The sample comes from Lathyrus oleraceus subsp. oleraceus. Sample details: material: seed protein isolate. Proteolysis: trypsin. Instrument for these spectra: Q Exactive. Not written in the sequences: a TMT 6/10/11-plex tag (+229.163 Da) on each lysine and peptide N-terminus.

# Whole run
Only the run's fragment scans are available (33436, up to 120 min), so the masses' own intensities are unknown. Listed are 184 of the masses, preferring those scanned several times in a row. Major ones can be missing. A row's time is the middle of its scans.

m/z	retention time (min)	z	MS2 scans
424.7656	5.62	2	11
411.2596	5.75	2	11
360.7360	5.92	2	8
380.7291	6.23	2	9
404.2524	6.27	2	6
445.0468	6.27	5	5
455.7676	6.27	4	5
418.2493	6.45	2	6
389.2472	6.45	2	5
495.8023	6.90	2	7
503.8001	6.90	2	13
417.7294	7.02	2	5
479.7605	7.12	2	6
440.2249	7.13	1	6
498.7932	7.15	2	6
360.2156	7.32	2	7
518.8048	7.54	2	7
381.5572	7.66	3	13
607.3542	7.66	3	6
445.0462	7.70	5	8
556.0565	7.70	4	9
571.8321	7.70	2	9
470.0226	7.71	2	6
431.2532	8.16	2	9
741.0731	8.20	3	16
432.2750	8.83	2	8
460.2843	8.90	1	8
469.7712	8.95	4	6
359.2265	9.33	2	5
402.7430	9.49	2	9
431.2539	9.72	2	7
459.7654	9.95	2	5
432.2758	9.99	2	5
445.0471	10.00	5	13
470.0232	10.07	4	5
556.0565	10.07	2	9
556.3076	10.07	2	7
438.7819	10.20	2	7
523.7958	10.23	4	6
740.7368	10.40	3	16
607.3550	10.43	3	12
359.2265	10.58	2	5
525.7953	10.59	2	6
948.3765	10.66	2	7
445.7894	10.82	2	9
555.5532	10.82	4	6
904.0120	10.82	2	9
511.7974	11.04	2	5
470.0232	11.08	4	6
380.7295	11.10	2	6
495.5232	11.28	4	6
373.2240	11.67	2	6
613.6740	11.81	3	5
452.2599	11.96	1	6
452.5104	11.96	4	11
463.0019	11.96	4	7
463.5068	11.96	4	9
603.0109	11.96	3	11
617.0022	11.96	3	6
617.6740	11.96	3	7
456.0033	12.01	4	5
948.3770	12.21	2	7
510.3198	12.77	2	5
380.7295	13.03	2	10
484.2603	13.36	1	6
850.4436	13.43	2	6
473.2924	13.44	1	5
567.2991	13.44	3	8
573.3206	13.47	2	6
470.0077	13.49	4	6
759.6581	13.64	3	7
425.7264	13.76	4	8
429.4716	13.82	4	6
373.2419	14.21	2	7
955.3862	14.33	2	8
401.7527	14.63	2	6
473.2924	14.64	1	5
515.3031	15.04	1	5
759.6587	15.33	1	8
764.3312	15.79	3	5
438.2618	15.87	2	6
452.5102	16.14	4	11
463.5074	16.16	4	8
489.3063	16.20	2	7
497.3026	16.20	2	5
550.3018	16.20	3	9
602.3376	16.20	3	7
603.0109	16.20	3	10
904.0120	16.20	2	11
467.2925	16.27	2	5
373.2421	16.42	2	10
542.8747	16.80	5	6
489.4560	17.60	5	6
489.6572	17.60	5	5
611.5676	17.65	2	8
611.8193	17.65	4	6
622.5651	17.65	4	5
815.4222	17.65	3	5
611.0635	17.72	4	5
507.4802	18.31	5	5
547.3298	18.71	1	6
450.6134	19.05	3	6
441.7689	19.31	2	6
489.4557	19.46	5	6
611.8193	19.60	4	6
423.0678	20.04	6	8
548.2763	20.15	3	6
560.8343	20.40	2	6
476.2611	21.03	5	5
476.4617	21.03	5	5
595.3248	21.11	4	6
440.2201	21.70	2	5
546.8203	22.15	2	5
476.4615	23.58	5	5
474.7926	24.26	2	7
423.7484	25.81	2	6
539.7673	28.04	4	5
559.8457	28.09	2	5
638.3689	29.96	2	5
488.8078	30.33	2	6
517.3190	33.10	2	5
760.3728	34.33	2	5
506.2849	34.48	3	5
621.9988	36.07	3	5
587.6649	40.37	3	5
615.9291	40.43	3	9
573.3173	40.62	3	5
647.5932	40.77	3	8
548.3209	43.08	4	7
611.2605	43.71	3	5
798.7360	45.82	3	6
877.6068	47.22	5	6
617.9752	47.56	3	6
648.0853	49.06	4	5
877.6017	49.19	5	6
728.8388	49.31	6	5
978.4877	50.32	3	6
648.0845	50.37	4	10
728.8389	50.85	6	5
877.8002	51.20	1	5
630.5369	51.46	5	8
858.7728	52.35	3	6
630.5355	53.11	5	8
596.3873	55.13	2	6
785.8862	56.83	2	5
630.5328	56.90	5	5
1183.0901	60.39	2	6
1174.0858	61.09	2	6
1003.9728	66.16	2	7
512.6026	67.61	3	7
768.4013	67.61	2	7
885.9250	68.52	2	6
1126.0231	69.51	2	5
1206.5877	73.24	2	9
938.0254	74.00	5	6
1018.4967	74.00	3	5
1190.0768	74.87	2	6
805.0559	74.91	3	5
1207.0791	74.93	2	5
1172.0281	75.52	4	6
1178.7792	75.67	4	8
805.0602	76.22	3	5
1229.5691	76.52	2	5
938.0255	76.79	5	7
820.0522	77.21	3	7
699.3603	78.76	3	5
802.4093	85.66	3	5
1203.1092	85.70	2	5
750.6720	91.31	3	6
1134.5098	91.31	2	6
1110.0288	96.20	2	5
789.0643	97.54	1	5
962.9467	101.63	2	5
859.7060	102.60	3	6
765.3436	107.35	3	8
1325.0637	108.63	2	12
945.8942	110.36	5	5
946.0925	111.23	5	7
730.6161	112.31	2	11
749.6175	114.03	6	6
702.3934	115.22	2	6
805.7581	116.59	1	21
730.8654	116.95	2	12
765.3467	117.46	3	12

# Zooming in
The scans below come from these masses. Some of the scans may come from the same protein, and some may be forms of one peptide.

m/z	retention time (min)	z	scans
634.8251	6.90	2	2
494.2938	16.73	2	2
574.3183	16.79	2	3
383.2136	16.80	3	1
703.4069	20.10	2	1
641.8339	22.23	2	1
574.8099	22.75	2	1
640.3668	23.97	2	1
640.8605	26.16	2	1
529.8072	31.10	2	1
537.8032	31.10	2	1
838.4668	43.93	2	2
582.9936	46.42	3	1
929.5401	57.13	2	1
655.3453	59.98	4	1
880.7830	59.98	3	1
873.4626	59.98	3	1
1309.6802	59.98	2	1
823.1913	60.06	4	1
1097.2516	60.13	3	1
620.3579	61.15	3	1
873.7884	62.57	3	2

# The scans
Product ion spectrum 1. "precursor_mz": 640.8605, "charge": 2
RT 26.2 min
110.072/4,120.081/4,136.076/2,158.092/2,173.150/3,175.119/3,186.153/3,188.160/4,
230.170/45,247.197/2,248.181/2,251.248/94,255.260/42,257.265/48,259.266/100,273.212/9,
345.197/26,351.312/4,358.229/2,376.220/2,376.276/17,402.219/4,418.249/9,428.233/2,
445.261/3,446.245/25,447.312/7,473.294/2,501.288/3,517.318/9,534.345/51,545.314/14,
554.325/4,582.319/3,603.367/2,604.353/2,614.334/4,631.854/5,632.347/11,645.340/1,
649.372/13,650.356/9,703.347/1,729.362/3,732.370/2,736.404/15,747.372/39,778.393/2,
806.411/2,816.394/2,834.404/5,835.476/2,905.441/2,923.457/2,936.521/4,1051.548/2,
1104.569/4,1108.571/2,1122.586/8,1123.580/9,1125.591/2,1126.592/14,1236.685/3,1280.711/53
Best candidate: DTVSN[+0.9840]SAK
Probability: 99%
Peak labels:
  376.276 y1
  447.312 y2
  534.345 y3
  649.372 y4
  736.404 y5
  835.476 y6
  936.521 y7
  345.197 b1
  446.245 b2
  545.314 b3
  632.347 b4
  747.372 b5
  834.404 b6
  905.441 b7
  428.233 b2-18
  614.334 b4-18
  729.362 b5-18
  816.394 b6-18
  418.249 a2
  517.318 a3
  604.353 a4
  806.411 a6
  631.854 p-18^2
  1280.711 p
  230.170 whole tag

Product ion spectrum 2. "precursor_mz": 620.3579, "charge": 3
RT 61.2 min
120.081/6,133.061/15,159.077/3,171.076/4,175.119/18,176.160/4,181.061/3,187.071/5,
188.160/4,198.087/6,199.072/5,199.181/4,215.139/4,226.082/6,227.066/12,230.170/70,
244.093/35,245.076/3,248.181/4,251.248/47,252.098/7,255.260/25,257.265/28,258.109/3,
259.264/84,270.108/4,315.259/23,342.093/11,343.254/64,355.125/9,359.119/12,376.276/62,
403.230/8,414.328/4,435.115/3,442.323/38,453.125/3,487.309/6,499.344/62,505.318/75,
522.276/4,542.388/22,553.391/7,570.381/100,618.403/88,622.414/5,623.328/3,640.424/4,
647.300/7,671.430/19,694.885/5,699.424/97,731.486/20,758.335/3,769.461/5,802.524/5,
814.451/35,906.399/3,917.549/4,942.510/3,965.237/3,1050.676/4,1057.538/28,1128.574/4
Best candidate: IVGAEN[+0.9840]QDAILEK
Probability: 98%
Peak labels:
  376.276 y1
  505.318 y2
  618.403 y3
  731.486 y4
  802.524 y5
  917.549 y6
  343.254 b1
  442.323 b2
  499.344 b3
  570.381 b4
  699.424 b5
  814.451 b6
  942.510 b7
  1057.538 b8
  1128.574 b9
  487.309 y2-18
  315.259 a1
  414.328 a2
  542.388 a4
  671.430 a5
  159.077 DA-28 internal
  187.071 DA internal
  227.066 EN[+0.9840]-18 internal
  244.093 N[+0.9840]Q internal
  245.076 EN[+0.9840] internal
  258.109 GAE internal
  359.119 N[+0.9840]QD internal
  230.170 whole tag

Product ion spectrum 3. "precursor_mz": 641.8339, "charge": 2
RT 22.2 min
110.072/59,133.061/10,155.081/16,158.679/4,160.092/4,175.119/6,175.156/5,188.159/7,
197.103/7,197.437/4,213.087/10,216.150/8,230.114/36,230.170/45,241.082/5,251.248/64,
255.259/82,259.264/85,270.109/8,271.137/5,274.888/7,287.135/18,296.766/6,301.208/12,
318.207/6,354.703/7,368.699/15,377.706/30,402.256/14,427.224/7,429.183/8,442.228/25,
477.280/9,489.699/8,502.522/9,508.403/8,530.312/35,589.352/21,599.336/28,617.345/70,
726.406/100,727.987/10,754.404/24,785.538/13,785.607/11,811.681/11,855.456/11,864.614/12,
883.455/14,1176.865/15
Best candidate: ATQSHELGPN
Probability: 99%
Peak labels:
  133.061 y1
  230.114 y2
  287.135 y3
  301.208 b1
  402.256 b2
  530.312 b3
  617.345 b4
  754.404 b5
  377.706 b5^2
  883.455 b6
  442.228 b6^2
  213.087 y2-17
  270.109 y3-17
  599.336 b4-18
  368.699 b5-18^2
  589.352 a4
  726.406 a5
  855.456 a6
  110.072 immonium H
  230.170 whole tag

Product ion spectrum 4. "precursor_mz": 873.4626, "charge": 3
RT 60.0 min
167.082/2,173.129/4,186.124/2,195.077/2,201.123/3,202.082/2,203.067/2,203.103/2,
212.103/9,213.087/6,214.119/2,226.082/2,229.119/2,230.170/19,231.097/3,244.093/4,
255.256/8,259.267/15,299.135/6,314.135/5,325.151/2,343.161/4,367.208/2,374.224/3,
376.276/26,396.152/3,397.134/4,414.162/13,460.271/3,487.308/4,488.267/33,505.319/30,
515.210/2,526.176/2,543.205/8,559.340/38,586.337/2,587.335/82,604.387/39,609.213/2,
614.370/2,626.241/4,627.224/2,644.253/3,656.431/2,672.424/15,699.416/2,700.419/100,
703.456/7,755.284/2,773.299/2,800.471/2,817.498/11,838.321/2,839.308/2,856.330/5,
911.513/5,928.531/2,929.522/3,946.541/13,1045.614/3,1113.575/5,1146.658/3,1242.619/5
Best candidate: GSNVIPNSDETETVENVVEK
Probability: 90%
Peak labels:
  376.276 y1
  505.319 y2
  604.387 y3
  703.456 y4
  817.498 y5
  946.541 y6
  1045.614 y7
  1146.658 y8
  374.224 b2
  488.267 b3
  587.335 b4
  700.419 b5
  911.513 b7
  1113.575 b9
  1242.619 b10
  487.308 y2-18
  800.471 y5-17
  928.531 y6-18
  929.522 y6-17
  460.271 a3
  559.340 a4
  672.424 a5
  173.129 TV-28 internal
  186.124 NV-28 internal
  201.123 TV internal
  202.082 SN internal
  203.067 SD internal
  203.103 ET-28 internal
  212.103 PN internal
  213.087 ET-18 internal
  214.119 NV internal
  226.082 EN-18 internal
  229.119 VE internal
  231.097 ET internal
  244.093 EN internal
  299.135 PNS internal
  325.151 VEN-18 internal
  343.161 VEN internal
  414.162 PNSD internal
  543.205 PNSDE internal
  644.253 PNSDET internal
  230.170 whole tag

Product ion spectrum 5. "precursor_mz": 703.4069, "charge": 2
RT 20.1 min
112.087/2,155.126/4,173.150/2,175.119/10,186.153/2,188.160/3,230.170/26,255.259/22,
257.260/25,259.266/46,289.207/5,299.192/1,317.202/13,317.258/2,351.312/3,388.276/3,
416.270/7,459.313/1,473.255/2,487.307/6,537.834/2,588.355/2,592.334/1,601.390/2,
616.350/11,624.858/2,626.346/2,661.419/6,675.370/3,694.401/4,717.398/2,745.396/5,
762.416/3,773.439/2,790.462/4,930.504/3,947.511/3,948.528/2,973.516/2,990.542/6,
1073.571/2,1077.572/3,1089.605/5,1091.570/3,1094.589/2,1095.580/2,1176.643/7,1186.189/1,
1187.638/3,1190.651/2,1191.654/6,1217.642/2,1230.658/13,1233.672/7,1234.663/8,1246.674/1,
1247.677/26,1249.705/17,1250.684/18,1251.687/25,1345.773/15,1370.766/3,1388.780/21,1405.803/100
Best candidate: SVAEEKER
Probability: 99%
Peak labels:
  175.119 y1
  661.419 y3
  790.462 y4
  990.542 y6
  1089.605 y7
  317.202 b1
  416.270 b2
  487.307 b3
  616.350 b4
  745.396 b5
  773.439 y4-17
  973.516 y6-17
  289.207 a1
  388.276 a2
  459.313 a3
  588.355 a4
  717.398 a5
  694.401 p-18^2
  1405.803 p
  112.087 immonium R-17
  230.170 whole tag

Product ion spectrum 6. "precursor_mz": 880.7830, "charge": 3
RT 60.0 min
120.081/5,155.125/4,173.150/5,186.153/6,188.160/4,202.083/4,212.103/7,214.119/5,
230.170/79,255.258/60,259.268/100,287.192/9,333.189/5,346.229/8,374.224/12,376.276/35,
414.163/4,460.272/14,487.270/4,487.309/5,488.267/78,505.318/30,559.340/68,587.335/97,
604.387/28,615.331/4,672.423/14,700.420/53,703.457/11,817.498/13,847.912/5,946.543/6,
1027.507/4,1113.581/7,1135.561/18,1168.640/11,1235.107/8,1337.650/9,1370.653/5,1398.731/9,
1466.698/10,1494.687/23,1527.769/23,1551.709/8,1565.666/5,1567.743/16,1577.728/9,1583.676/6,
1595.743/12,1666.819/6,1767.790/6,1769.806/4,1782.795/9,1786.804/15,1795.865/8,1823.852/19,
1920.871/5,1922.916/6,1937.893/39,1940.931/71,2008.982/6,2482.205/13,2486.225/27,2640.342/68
Against scan 4, the neutral mass is about 21.96 Da heavier. Recurring here: that scan's b5, b9, y1, y2, y3, y4, y5 and y6.
Best candidate: GSNVIPNSDETETVENVVEK with a sodium ion in place of a proton (+21.982 Da); the site is not settled
Probability: 90%
Peak labels:
  376.276 y1
  505.318 y2
  604.387 y3
  703.457 y4
  817.498 y5
  946.543 y6
  1398.731 y10
  1527.769 y11
  1940.931 y15
  1027.507 y16^2
  287.192 b1
  374.224 b2
  488.267 b3
  587.335 b4
  700.420 b5
  1113.581 b9
  1494.687 b12
  1595.743 b13
  1823.852 b15
  1937.893 b16
  487.309 y2-18
  1922.916 y15-18
  1577.728 b13-18
  1920.871 b16-17
  346.229 a2
  460.272 a3
  559.340 a4
  672.423 a5
  1466.698 a12
  1567.743 a13
  1795.865 a15
  2640.342 p
  202.083 SN internal
  212.103 PN internal
  214.119 NV internal
  414.163 PNSD internal
  230.170 whole tag

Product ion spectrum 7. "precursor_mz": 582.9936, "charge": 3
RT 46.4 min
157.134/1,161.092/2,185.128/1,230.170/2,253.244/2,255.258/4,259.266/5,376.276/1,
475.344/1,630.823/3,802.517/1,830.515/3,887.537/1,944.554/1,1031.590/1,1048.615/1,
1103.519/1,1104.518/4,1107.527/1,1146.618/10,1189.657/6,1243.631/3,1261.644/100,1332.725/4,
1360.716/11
Best candidate: KNEGGSDDVIIAA
Probability: 99%
Peak labels:
  161.092 y2
  830.515 b3
  887.537 b4
  944.554 b5
  1031.590 b6
  1146.618 b7
  1261.644 b8
  1360.716 b9
  1243.631 b8-18
  802.517 a3
  1332.725 a9
  157.134 IA-28 internal
  185.128 IA internal
  230.170 whole tag

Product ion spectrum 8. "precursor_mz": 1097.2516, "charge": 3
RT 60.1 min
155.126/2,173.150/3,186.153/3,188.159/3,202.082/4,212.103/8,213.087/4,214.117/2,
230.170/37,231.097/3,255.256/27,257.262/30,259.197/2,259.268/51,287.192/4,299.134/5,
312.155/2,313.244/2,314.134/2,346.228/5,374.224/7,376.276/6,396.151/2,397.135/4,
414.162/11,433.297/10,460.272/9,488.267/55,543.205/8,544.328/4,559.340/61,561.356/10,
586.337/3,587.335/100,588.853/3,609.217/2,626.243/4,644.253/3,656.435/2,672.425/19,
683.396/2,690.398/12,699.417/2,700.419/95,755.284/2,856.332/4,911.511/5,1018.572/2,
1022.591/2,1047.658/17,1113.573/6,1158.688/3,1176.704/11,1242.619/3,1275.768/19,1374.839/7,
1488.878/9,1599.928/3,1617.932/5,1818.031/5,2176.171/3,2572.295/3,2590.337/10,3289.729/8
Compared with scan 4, the neutral mass is about 671.37 Da heavier. The peaks in common include that scan's b2, b3, b4, b5, b7, b9, b10 and y1. Shifted by that mass: that scan's y2 to 1176.704 (y6 here), y3 to 1275.768 (y7 here), y4 to 1374.839 (y8 here), y5 to 1488.878 (y9 here), y6 to 1617.932 (y10 here).
Best candidate: GSNVIPNSDETETVENVVEKEQGK
Probability: 99%
Peak labels:
  376.276 y1
  433.297 y2
  561.356 y3
  690.398 y4
  1047.658 y5
  1176.704 y6
  588.853 y6^2
  1275.768 y7
  1374.839 y8
  1488.878 y9
  1617.932 y10
  1818.031 y12
  2590.337 y19
  287.192 b1
  374.224 b2
  488.267 b3
  587.335 b4
  700.419 b5
  911.511 b7
  1113.573 b9
  1242.619 b10
  544.328 y3-17
  1158.688 y6-18
  2572.295 y19-18
  683.396 b5-17
  259.197 a1
  346.228 a2
  460.272 a3
  559.340 a4
  672.425 a5
  3289.729 p
  202.082 SN internal
  212.103 PN internal
  213.087 ET-18 internal
  214.117 NV internal
  231.097 ET internal
  299.134 PNS internal
  414.162 PNSD internal
  543.205 PNSDE internal
  644.253 PNSDET internal
  230.170 whole tag

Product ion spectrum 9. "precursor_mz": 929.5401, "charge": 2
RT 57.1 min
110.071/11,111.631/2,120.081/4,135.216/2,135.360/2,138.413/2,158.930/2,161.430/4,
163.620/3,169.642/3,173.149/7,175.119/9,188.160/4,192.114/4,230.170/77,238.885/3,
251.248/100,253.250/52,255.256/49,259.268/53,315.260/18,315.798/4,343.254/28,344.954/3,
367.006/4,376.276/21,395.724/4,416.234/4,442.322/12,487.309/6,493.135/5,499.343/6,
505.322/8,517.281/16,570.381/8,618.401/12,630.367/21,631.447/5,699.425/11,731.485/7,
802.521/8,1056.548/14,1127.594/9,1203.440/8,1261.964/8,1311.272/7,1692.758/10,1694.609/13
Compared with scan 2, this peptide measures about 0.99 Da lighter. Shared peaks include scan 2's b3, b4, b5, y1, y2, y3, y4 and y5. Moved by the same mass: scan 2's b8 to 1056.548, b9 to 1127.594.
Best candidate: IVGAENQDAILEK
Probability: 99%
Peak labels:
  376.276 y1
  505.322 y2
  618.401 y3
  731.485 y4
  802.521 y5
  343.254 b1
  442.322 b2
  499.343 b3
  570.381 b4
  699.425 b5
  1056.548 b8
  1127.594 b9
  487.309 y2-18
  315.260 a1
  230.170 whole tag

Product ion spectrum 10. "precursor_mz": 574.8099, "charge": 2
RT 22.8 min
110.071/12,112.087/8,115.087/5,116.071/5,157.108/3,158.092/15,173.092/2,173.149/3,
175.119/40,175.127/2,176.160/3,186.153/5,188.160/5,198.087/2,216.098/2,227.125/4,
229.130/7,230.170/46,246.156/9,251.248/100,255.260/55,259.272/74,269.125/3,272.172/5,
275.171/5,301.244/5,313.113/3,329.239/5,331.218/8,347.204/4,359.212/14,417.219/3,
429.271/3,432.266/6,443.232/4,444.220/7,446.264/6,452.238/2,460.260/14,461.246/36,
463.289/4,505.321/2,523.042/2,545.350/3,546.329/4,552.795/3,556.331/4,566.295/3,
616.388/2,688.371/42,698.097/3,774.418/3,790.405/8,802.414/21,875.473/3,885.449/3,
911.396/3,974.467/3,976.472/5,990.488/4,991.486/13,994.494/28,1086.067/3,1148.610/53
Best candidate: ETLN[+0.9840]NTAR
Probability: 99%
Peak labels:
  175.119 y1
  246.156 y2
  347.204 y3
  461.246 y4
  790.405 y7
  359.212 b1
  460.260 b2
  688.371 b4
  802.414 b5
  157.108 y1-18
  158.092 y1-17
  229.130 y2-17
  443.232 y4-18
  444.220 y4-17
  885.449 b6-18
  331.218 a1
  432.266 a2
  545.350 a3
  774.418 a5
  566.295 p-17^2
  1148.610 p
  112.087 immonium R-17
  230.170 whole tag

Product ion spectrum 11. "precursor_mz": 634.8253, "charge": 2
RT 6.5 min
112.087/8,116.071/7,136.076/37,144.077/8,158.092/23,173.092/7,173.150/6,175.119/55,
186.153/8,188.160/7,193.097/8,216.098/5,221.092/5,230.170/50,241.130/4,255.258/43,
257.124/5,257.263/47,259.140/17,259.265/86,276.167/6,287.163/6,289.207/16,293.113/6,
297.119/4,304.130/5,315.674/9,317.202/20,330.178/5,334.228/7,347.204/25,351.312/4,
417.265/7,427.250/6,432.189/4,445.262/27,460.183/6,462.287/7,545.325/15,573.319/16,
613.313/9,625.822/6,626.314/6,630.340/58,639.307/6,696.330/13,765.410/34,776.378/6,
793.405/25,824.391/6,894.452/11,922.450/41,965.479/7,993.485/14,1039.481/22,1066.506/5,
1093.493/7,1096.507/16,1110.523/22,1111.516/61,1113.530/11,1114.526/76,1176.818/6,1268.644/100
Best candidate: SQQGYEATR
Probability: 99%
Peak labels:
  175.119 y1
  276.167 y2
  347.204 y3
  639.307 y5
  696.330 y6
  824.391 y7
  317.202 b1
  445.262 b2
  573.319 b3
  630.340 b4
  793.405 b5
  922.450 b6
  993.485 b7
  158.092 y1-17
  259.140 y2-17
  330.178 y3-17
  427.250 b2-18
  613.313 b4-17
  776.378 b5-17
  289.207 a1
  417.265 a2
  545.325 a3
  765.410 a5
  894.452 a6
  625.822 p-18^2
  626.314 p-17^2
  1268.644 p
  112.087 immonium R-17
  136.076 immonium Y
  230.170 whole tag

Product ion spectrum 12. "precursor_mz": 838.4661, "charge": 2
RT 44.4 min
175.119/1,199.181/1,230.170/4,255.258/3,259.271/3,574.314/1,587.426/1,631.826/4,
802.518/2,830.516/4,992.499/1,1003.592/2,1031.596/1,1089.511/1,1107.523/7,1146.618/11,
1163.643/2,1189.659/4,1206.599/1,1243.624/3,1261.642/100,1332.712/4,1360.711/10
Relative to scan 7, the neutral mass is about 71.04 Da lighter. Shared peaks include scan 7's b3, b6, b7, b8 and b9.
Best candidate: KNEGGSDDVIIA
Probability: 99%
Peak labels:
  1089.511 y11
  587.426 b1
  830.516 b3
  1031.596 b6
  1146.618 b7
  1261.642 b8
  1360.711 b9
  1243.624 b8-18
  802.518 a3
  1003.592 a6
  1332.712 a9
  230.170 whole tag

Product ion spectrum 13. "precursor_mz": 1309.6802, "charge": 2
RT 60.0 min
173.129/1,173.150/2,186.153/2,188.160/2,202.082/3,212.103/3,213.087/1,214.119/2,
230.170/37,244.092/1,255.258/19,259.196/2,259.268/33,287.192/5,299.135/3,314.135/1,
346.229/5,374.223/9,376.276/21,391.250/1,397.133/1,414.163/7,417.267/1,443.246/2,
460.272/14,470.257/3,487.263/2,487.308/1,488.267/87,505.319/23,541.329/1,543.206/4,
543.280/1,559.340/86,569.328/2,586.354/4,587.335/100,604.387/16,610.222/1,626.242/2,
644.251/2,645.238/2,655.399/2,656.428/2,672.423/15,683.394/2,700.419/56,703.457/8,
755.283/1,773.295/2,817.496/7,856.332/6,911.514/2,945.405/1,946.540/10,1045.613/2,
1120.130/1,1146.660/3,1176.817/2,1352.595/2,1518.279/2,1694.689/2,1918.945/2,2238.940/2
Same neutral mass as scan 4, at another charge and at about the same time. Shared peaks include that scan's y1, y2, y3, y4, y5, y6, y7 and y8.
Best candidate: GSNVIPNSDETETVENVVEK
Probability: 99%
Peak labels:
  376.276 y1
  505.319 y2
  604.387 y3
  703.457 y4
  817.496 y5
  946.540 y6
  1045.613 y7
  1146.660 y8
  1918.945 y15
  287.192 b1
  374.223 b2
  488.267 b3
  587.335 b4
  700.419 b5
  911.514 b7
  487.308 y2-18
  470.257 b3-18
  569.328 b4-18
  683.394 b5-17
  259.196 a1
  346.229 a2
  460.272 a3
  559.340 a4
  672.423 a5
  202.082 SN internal
  212.103 PN internal
  214.119 NV internal
  244.092 EN internal
  299.135 PNS internal
  414.163 PNSD internal
  543.206 PNSDE internal
  644.251 PNSDET internal
  230.170 whole tag

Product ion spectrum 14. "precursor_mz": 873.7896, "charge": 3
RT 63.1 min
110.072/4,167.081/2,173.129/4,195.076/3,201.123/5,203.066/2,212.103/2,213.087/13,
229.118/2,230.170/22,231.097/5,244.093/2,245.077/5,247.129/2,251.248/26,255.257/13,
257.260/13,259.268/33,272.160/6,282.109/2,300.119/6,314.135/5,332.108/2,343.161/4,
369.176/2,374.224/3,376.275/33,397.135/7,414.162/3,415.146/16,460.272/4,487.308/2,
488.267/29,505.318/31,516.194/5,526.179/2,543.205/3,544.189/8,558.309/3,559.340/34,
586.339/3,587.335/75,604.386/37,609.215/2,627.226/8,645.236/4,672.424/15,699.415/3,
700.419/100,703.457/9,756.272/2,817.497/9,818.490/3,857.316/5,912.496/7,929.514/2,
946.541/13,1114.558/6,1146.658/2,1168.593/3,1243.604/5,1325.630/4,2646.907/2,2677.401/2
Against scan 4, this peptide measures about 0.98 Da heavier. The peaks in common include scan 4's b5, y1, y2, y3, y4, y5, y6 and y8. Moved by the same mass: scan 4's b7 to 912.496, b9 to 1114.558, b10 to 1243.604.
Best candidate: GSNVIPN[+0.9840]SDETETVENVVEK
Probability: 98%
Peak labels:
  376.275 y1
  505.318 y2
  604.386 y3
  703.457 y4
  817.497 y5
  946.541 y6
  1146.658 y8
  374.224 b2
  488.267 b3
  587.335 b4
  700.419 b5
  912.496 b7
  1114.558 b9
  1243.604 b10
  487.308 y2-18
  929.514 y6-17
  460.272 a3
  559.340 a4
  672.424 a5
  173.129 TV-28 internal
  201.123 TV internal
  203.066 N[+0.9840]S internal
  213.087 PN[+0.9840] internal
  229.118 VE internal
  231.097 ET internal
  244.093 EN internal
  245.077 DE internal
  282.109 PN[+0.9840]S-18 internal
  300.119 PN[+0.9840]S internal
  332.108 SDE internal
  343.161 VEN internal
  415.146 PN[+0.9840]SD internal
  544.189 PN[+0.9840]SDE internal
  645.236 PN[+0.9840]SDET internal
  230.170 whole tag

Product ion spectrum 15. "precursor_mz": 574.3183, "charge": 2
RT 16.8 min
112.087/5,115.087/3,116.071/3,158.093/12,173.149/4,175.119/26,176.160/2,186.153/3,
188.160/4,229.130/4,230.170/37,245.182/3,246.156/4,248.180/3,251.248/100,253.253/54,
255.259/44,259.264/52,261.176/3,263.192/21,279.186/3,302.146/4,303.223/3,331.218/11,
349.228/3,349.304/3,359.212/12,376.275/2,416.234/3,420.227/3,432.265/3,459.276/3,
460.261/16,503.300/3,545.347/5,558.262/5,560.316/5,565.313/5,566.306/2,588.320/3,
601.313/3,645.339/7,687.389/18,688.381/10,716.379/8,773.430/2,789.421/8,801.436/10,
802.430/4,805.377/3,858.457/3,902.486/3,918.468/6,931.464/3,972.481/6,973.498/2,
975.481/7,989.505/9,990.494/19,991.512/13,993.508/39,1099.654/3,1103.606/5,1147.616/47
Against scan 10, the neutral mass is about 0.98 Da lighter. The peaks in common include that scan's b1, b2, y1 and y2. Moved by the same mass: that scan's b4 to 687.389, b5 to 801.436, y7 to 789.421.
Best candidate: ETLNNTAR
Probability: 99%
Peak labels:
  175.119 y1
  246.156 y2
  688.381 y6
  789.421 y7
  359.212 b1
  460.261 b2
  687.389 b4
  801.436 b5
  902.486 b6
  158.093 y1-17
  229.130 y2-17
  558.262 y5-17
  331.218 a1
  432.265 a2
  545.347 a3
  773.430 a5
  565.313 p-18^2
  112.087 immonium R-17
  230.170 whole tag

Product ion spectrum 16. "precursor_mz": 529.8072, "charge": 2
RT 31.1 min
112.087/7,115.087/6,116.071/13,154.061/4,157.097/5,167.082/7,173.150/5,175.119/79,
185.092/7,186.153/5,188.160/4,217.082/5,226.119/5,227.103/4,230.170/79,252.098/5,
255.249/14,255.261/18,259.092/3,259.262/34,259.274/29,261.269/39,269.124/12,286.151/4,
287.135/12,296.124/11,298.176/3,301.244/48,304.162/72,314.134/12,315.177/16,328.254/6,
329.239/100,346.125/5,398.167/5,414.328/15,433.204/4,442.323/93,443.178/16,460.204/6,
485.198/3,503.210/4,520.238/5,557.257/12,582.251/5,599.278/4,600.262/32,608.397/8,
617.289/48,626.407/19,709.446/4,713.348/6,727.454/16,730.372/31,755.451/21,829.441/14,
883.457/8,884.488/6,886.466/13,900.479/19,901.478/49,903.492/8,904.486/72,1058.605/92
Best candidate: VIPSEER
Probability: 99%
Peak labels:
  175.119 y1
  304.162 y2
  433.204 y3
  520.238 y4
  617.289 y5
  730.372 y6
  329.239 b1
  442.323 b2
  626.407 b4
  755.451 b5
  884.488 b6
  286.151 y2-18
  287.135 y2-17
  503.210 y4-17
  599.278 y5-18
  600.262 y5-17
  713.348 y6-17
  608.397 b4-18
  301.244 a1
  414.328 a2
  727.454 a5
  1058.605 p
  157.097 PS-28 internal
  167.082 PS-18 internal
  185.092 PS internal
  217.082 SE internal
  259.092 EE internal
  296.124 PSE-18 internal
  298.176 IPS internal
  314.134 PSE internal
  346.125 SEE internal
  443.178 PSEE internal
  112.087 immonium R-17
  230.170 whole tag

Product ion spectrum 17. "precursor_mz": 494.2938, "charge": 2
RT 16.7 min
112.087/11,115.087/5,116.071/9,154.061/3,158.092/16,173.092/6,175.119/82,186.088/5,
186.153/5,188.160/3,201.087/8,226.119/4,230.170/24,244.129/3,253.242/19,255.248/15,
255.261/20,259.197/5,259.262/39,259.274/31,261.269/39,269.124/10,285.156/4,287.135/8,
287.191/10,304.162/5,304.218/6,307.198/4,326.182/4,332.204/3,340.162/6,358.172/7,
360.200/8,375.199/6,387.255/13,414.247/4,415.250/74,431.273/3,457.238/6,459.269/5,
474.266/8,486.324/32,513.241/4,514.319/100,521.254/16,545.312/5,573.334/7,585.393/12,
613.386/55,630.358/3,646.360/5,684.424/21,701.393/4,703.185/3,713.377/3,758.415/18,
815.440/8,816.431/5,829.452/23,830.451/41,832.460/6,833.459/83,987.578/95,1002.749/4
Best candidate: GQVVAER
Probability: 99%
Peak labels:
  175.119 y1
  304.162 y2
  375.199 y3
  474.266 y4
  573.334 y5
  701.393 y6
  287.191 b1
  415.250 b2
  514.319 b3
  613.386 b4
  684.424 b5
  158.092 y1-17
  287.135 y2-17
  358.172 y3-17
  457.238 y4-17
  259.197 a1
  387.255 a2
  486.324 a3
  585.393 a4
  987.578 p
  173.092 AE-28 internal
  201.087 AE internal
  112.087 immonium R-17
  230.170 whole tag

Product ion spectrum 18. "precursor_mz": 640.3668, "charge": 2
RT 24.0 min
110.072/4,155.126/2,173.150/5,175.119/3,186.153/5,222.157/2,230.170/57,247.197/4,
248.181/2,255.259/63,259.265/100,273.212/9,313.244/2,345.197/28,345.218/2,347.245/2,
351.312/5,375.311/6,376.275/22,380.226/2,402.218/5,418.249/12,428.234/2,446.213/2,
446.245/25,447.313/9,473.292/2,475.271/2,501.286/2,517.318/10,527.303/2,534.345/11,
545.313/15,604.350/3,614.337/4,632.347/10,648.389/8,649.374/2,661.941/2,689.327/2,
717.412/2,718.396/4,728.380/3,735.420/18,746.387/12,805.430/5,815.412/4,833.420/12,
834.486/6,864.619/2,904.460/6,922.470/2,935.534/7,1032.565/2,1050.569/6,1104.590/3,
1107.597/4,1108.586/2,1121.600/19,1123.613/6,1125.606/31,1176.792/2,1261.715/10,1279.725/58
Relative to scan 1, this peptide measures about 0.99 Da lighter. Recurring here: that scan's b1, b2, b3, b4, y1, y2 and y3. Shifted by that mass: that scan's b5 to 746.387, b6 to 833.420, b7 to 904.460, y4 to 648.389, y5 to 735.420.
Best candidate: DTVSNSAK
Probability: 99%
Peak labels:
  376.275 y1
  447.313 y2
  534.345 y3
  648.389 y4
  735.420 y5
  834.486 y6
  935.534 y7
  345.197 b1
  446.245 b2
  545.313 b3
  632.347 b4
  746.387 b5
  833.420 b6
  904.460 b7
  717.412 y5-18
  718.396 y5-17
  428.234 b2-18
  527.303 b3-18
  614.337 b4-18
  728.380 b5-18
  815.412 b6-18
  418.249 a2
  517.318 a3
  604.350 a4
  805.430 a6
  1279.725 p
  230.170 whole tag

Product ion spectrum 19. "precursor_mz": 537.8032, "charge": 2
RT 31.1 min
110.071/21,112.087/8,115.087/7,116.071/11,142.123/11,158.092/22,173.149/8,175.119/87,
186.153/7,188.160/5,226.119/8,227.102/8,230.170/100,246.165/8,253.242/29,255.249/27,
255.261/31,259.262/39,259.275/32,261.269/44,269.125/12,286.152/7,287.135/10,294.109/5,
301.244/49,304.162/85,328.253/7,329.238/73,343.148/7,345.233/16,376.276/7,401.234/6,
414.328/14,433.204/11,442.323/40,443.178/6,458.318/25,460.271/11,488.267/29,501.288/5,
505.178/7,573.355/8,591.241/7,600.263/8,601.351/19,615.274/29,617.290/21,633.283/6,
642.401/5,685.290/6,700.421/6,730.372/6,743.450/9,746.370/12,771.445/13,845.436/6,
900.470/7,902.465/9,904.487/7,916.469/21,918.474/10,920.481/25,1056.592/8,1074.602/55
Compared with scan 16, the neutral mass is about 15.99 Da heavier. Recurring here: that scan's b1, b2, y1, y2 and y3. Moved by the same mass: scan 16's b4 to 642.401, b5 to 771.445, y5 to 633.283, y6 to 746.370.
Best candidate: VIP[+15.9949]SEER
Probability: 60%
Peak labels:
  175.119 y1
  304.162 y2
  433.204 y3
  633.283 y5
  746.370 y6
  329.238 b1
  442.323 b2
  642.401 b4
  771.445 b5
  158.092 y1-17
  286.152 y2-18
  287.135 y2-17
  615.274 y5-18
  301.244 a1
  414.328 a2
  743.450 a5
  1074.602 p
  112.087 immonium R-17
  230.170 whole tag

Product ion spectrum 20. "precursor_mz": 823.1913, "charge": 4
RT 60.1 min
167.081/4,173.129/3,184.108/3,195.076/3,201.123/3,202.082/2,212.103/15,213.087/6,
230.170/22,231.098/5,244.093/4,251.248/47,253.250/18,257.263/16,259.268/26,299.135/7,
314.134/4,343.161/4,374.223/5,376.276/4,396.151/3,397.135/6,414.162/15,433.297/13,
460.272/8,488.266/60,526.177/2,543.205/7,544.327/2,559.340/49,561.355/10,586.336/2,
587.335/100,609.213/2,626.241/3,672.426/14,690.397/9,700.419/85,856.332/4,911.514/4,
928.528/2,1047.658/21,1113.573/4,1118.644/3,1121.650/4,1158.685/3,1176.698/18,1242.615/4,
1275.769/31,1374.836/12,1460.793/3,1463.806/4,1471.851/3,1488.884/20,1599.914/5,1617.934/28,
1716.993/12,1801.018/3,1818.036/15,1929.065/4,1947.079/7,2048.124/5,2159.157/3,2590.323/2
Same neutral mass as scan 8, in a different charge state and at about the same time. Shared peaks include scan 8's y5, y6, y7, y8, y9, y10, y12 and y19.
Best candidate: GSNVIPNSDETETVENVVEKEQGK
Probability: 99%
Peak labels:
  376.276 y1
  433.297 y2
  561.355 y3
  690.397 y4
  1047.658 y5
  1176.698 y6
  1275.769 y7
  1374.836 y8
  1488.884 y9
  1617.934 y10
  1716.993 y11
  1818.036 y12
  1947.079 y13
  2048.124 y14
  2590.323 y19
  374.223 b2
  488.266 b3
  587.335 b4
  700.419 b5
  911.514 b7
  1113.573 b9
  1242.615 b10
  544.327 y3-17
  1158.685 y6-18
  1471.851 y9-17
  1599.914 y10-18
  1801.018 y12-17
  1929.065 y13-18
  2159.157 y15-18
  460.272 a3
  559.340 a4
  672.426 a5
  173.129 TV-28 internal
  184.108 PN-28 internal
  201.123 TV internal
  202.082 SN internal
  212.103 PN internal
  213.087 ET-18 internal
  231.098 ET internal
  244.093 EN internal
  299.135 PNS internal
  343.161 VEN internal
  414.162 PNSD internal
  543.205 PNSDE internal
  230.170 whole tag

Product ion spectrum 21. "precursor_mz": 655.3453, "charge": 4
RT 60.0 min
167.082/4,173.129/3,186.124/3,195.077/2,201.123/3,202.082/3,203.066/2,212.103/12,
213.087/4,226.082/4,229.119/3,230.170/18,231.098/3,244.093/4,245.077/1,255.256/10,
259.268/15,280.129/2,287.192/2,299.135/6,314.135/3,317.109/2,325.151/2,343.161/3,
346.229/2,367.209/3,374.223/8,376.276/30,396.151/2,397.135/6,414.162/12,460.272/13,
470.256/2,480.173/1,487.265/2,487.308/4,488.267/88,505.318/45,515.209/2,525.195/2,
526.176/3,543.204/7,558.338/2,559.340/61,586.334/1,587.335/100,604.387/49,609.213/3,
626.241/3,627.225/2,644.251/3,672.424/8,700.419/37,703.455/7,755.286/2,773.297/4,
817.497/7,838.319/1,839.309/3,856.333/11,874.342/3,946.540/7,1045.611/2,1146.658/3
The same neutral mass as scan 13, in a different charge state and at about the same time. Recurring here: that scan's y1, y2, y3, y4, y5, y6, y7 and y8.
Best candidate: GSNVIPNSDETETVENVVEK
Probability: 99%
Peak labels:
  376.276 y1
  505.318 y2
  604.387 y3
  703.455 y4
  817.497 y5
  946.540 y6
  1045.611 y7
  1146.658 y8
  287.192 b1
  374.223 b2
  488.267 b3
  587.335 b4
  700.419 b5
  487.308 y2-18
  470.256 b3-18
  346.229 a2
  460.272 a3
  559.340 a4
  672.424 a5
  173.129 TV-28 internal
  201.123 TV internal
  202.082 SN internal
  203.066 SD internal
  212.103 PN internal
  213.087 ET-18 internal
  226.082 EN-18 internal
  229.119 VE internal
  231.098 ET internal
  244.093 EN internal
  245.077 DE internal
  299.135 PNS internal
  317.109 NSD internal
  325.151 VEN-18 internal
  343.161 VEN internal
  414.162 PNSD internal
  543.204 PNSDE internal
  644.251 PNSDET internal
  230.170 whole tag

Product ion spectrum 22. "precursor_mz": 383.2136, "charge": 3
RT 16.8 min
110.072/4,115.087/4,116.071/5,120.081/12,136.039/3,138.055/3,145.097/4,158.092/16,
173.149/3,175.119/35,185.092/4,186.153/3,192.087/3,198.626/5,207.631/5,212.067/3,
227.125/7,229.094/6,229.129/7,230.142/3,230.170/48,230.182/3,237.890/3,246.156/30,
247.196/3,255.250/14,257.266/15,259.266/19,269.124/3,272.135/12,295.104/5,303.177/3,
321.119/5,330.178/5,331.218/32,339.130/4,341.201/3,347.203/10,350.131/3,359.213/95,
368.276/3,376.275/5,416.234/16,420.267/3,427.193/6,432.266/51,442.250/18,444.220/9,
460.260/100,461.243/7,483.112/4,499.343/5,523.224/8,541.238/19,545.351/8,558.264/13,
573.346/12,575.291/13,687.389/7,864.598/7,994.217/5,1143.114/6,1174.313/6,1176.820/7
The same neutral mass as scan 15, in a different charge state and at about the same time. Shared peaks include scan 15's b1, b2, b4, y1 and y2.
Best candidate: ETLNNTAR
Probability: 99%
Peak labels:
  175.119 y1
  246.156 y2
  347.203 y3
  461.243 y4
  575.291 y5
  359.213 b1
  460.260 b2
  573.346 b3
  687.389 b4
  158.092 y1-17
  229.129 y2-17
  330.178 y3-17
  444.220 y4-17
  558.264 y5-17
  442.250 b2-18
  331.218 a1
  432.266 a2
  545.351 a3
  229.094 NN internal
  230.170 whole tag

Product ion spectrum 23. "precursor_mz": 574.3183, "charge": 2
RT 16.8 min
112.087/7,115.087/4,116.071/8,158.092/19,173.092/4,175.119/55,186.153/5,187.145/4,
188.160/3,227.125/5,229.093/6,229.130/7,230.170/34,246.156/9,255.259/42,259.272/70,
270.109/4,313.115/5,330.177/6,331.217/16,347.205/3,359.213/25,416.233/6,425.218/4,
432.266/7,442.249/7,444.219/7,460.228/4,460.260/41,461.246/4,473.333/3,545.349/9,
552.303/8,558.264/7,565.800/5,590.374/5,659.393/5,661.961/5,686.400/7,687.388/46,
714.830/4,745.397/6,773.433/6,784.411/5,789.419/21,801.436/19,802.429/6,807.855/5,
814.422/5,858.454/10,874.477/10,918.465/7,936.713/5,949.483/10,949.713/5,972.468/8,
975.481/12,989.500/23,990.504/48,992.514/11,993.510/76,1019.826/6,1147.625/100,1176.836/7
The same precursor as scan 15 and at about the same time. Shared peaks include that scan's b1, b2, b4, b5, y1, y2 and y7.
Best candidate: ETLNNTAR
Probability: 99%
Peak labels:
  175.119 y1
  246.156 y2
  347.205 y3
  461.246 y4
  789.419 y7
  359.213 b1
  460.260 b2
  687.388 b4
  801.436 b5
  158.092 y1-17
  229.130 y2-17
  330.177 y3-17
  444.219 y4-17
  558.264 y5-17
  442.249 b2-18
  784.411 b5-17
  331.217 a1
  432.266 a2
  545.349 a3
  659.393 a4
  773.433 a5
  565.800 p-17^2
  1147.625 p
  112.087 immonium R-17
  230.170 whole tag

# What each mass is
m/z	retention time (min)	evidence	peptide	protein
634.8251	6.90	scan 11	SQQGYEATR	Seed biotin-containing protein SBP65 (A0A9D4X1H4)
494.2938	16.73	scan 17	GQVVAER	Seed biotin-containing protein SBP65 (A0A9D4X1H4)
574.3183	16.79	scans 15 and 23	ETLNNTAR	Seed biotin-containing protein SBP65 (A0A9D4X1H4)
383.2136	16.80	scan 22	ETLNNTAR	Seed biotin-containing protein SBP65 (A0A9D4X1H4)
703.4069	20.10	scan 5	SVAEEKER	Seed biotin-containing protein SBP65 (A0A9D4X1H4)
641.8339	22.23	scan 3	ATQSHELGPN	Seed biotin-containing protein SBP65 (A0A9D4X1H4)
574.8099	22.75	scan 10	ETLN[+0.9840]NTAR	Seed biotin-containing protein SBP65 (A0A9D4X1H4)
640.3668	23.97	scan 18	DTVSNSAK	Seed biotin-containing protein SBP65 (A0A9D4X1H4)
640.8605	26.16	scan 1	DTVSN[+0.9840]SAK	Seed biotin-containing protein SBP65 (A0A9D4X1H4)
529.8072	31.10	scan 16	VIPSEER	Seed biotin-containing protein SBP65 (A0A9D4X1H4)
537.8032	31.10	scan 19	VIP[+15.9949]SEER (uncertain)	Seed biotin-containing protein SBP65 (A0A9D4X1H4), if the peptide is right
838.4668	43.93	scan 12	KNEGGSDDVIIA	Seed biotin-containing protein SBP65 (A0A9D4X1H4)
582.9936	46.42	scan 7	KNEGGSDDVIIAA	Seed biotin-containing protein SBP65 (A0A9D4X1H4)
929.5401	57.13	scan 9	IVGAENQDAILEK	Seed biotin-containing protein SBP65 (A0A9D4X1H4)
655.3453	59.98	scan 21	GSNVIPNSDETETVENVVEK	Seed biotin-containing protein SBP65 (A0A9D4X1H4)
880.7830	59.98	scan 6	GSNVIPNSDETETVENVVEK and a sodium ion in place of a proton (+21.982 Da), position not fixed by the fragments	Seed biotin-containing protein SBP65 (A0A9D4X1H4)
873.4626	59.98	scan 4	GSNVIPNSDETETVENVVEK	Seed biotin-containing protein SBP65 (A0A9D4X1H4)
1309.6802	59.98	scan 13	GSNVIPNSDETETVENVVEK	Seed biotin-containing protein SBP65 (A0A9D4X1H4)
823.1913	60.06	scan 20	GSNVIPNSDETETVENVVEKEQGK	Seed biotin-containing protein SBP65 (A0A9D4X1H4)
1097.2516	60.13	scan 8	GSNVIPNSDETETVENVVEKEQGK	Seed biotin-containing protein SBP65 (A0A9D4X1H4)
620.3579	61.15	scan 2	IVGAEN[+0.9840]QDAILEK	Seed biotin-containing protein SBP65 (A0A9D4X1H4)
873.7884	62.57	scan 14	GSNVIPN[+0.9840]SDETETVENVVEK	Seed biotin-containing protein SBP65 (A0A9D4X1H4)

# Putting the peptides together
- Scans 1, 2, 3, 4, 5, 6, 7, 8, 9, 10, 11, 12, 13, 14, 15, 16, 17, 18, 20, 21, 22 and 23: 12 peptides of Seed biotin-containing protein SBP65 (KIW84_057599, A0A9D4X1H4). These scans cover residues 73-82, 141-147, 167-187, 198-205, 227-234, 295-303, 510-516, 530-553 and 568-580 of its 584 residues. Scan 19 may belong here too.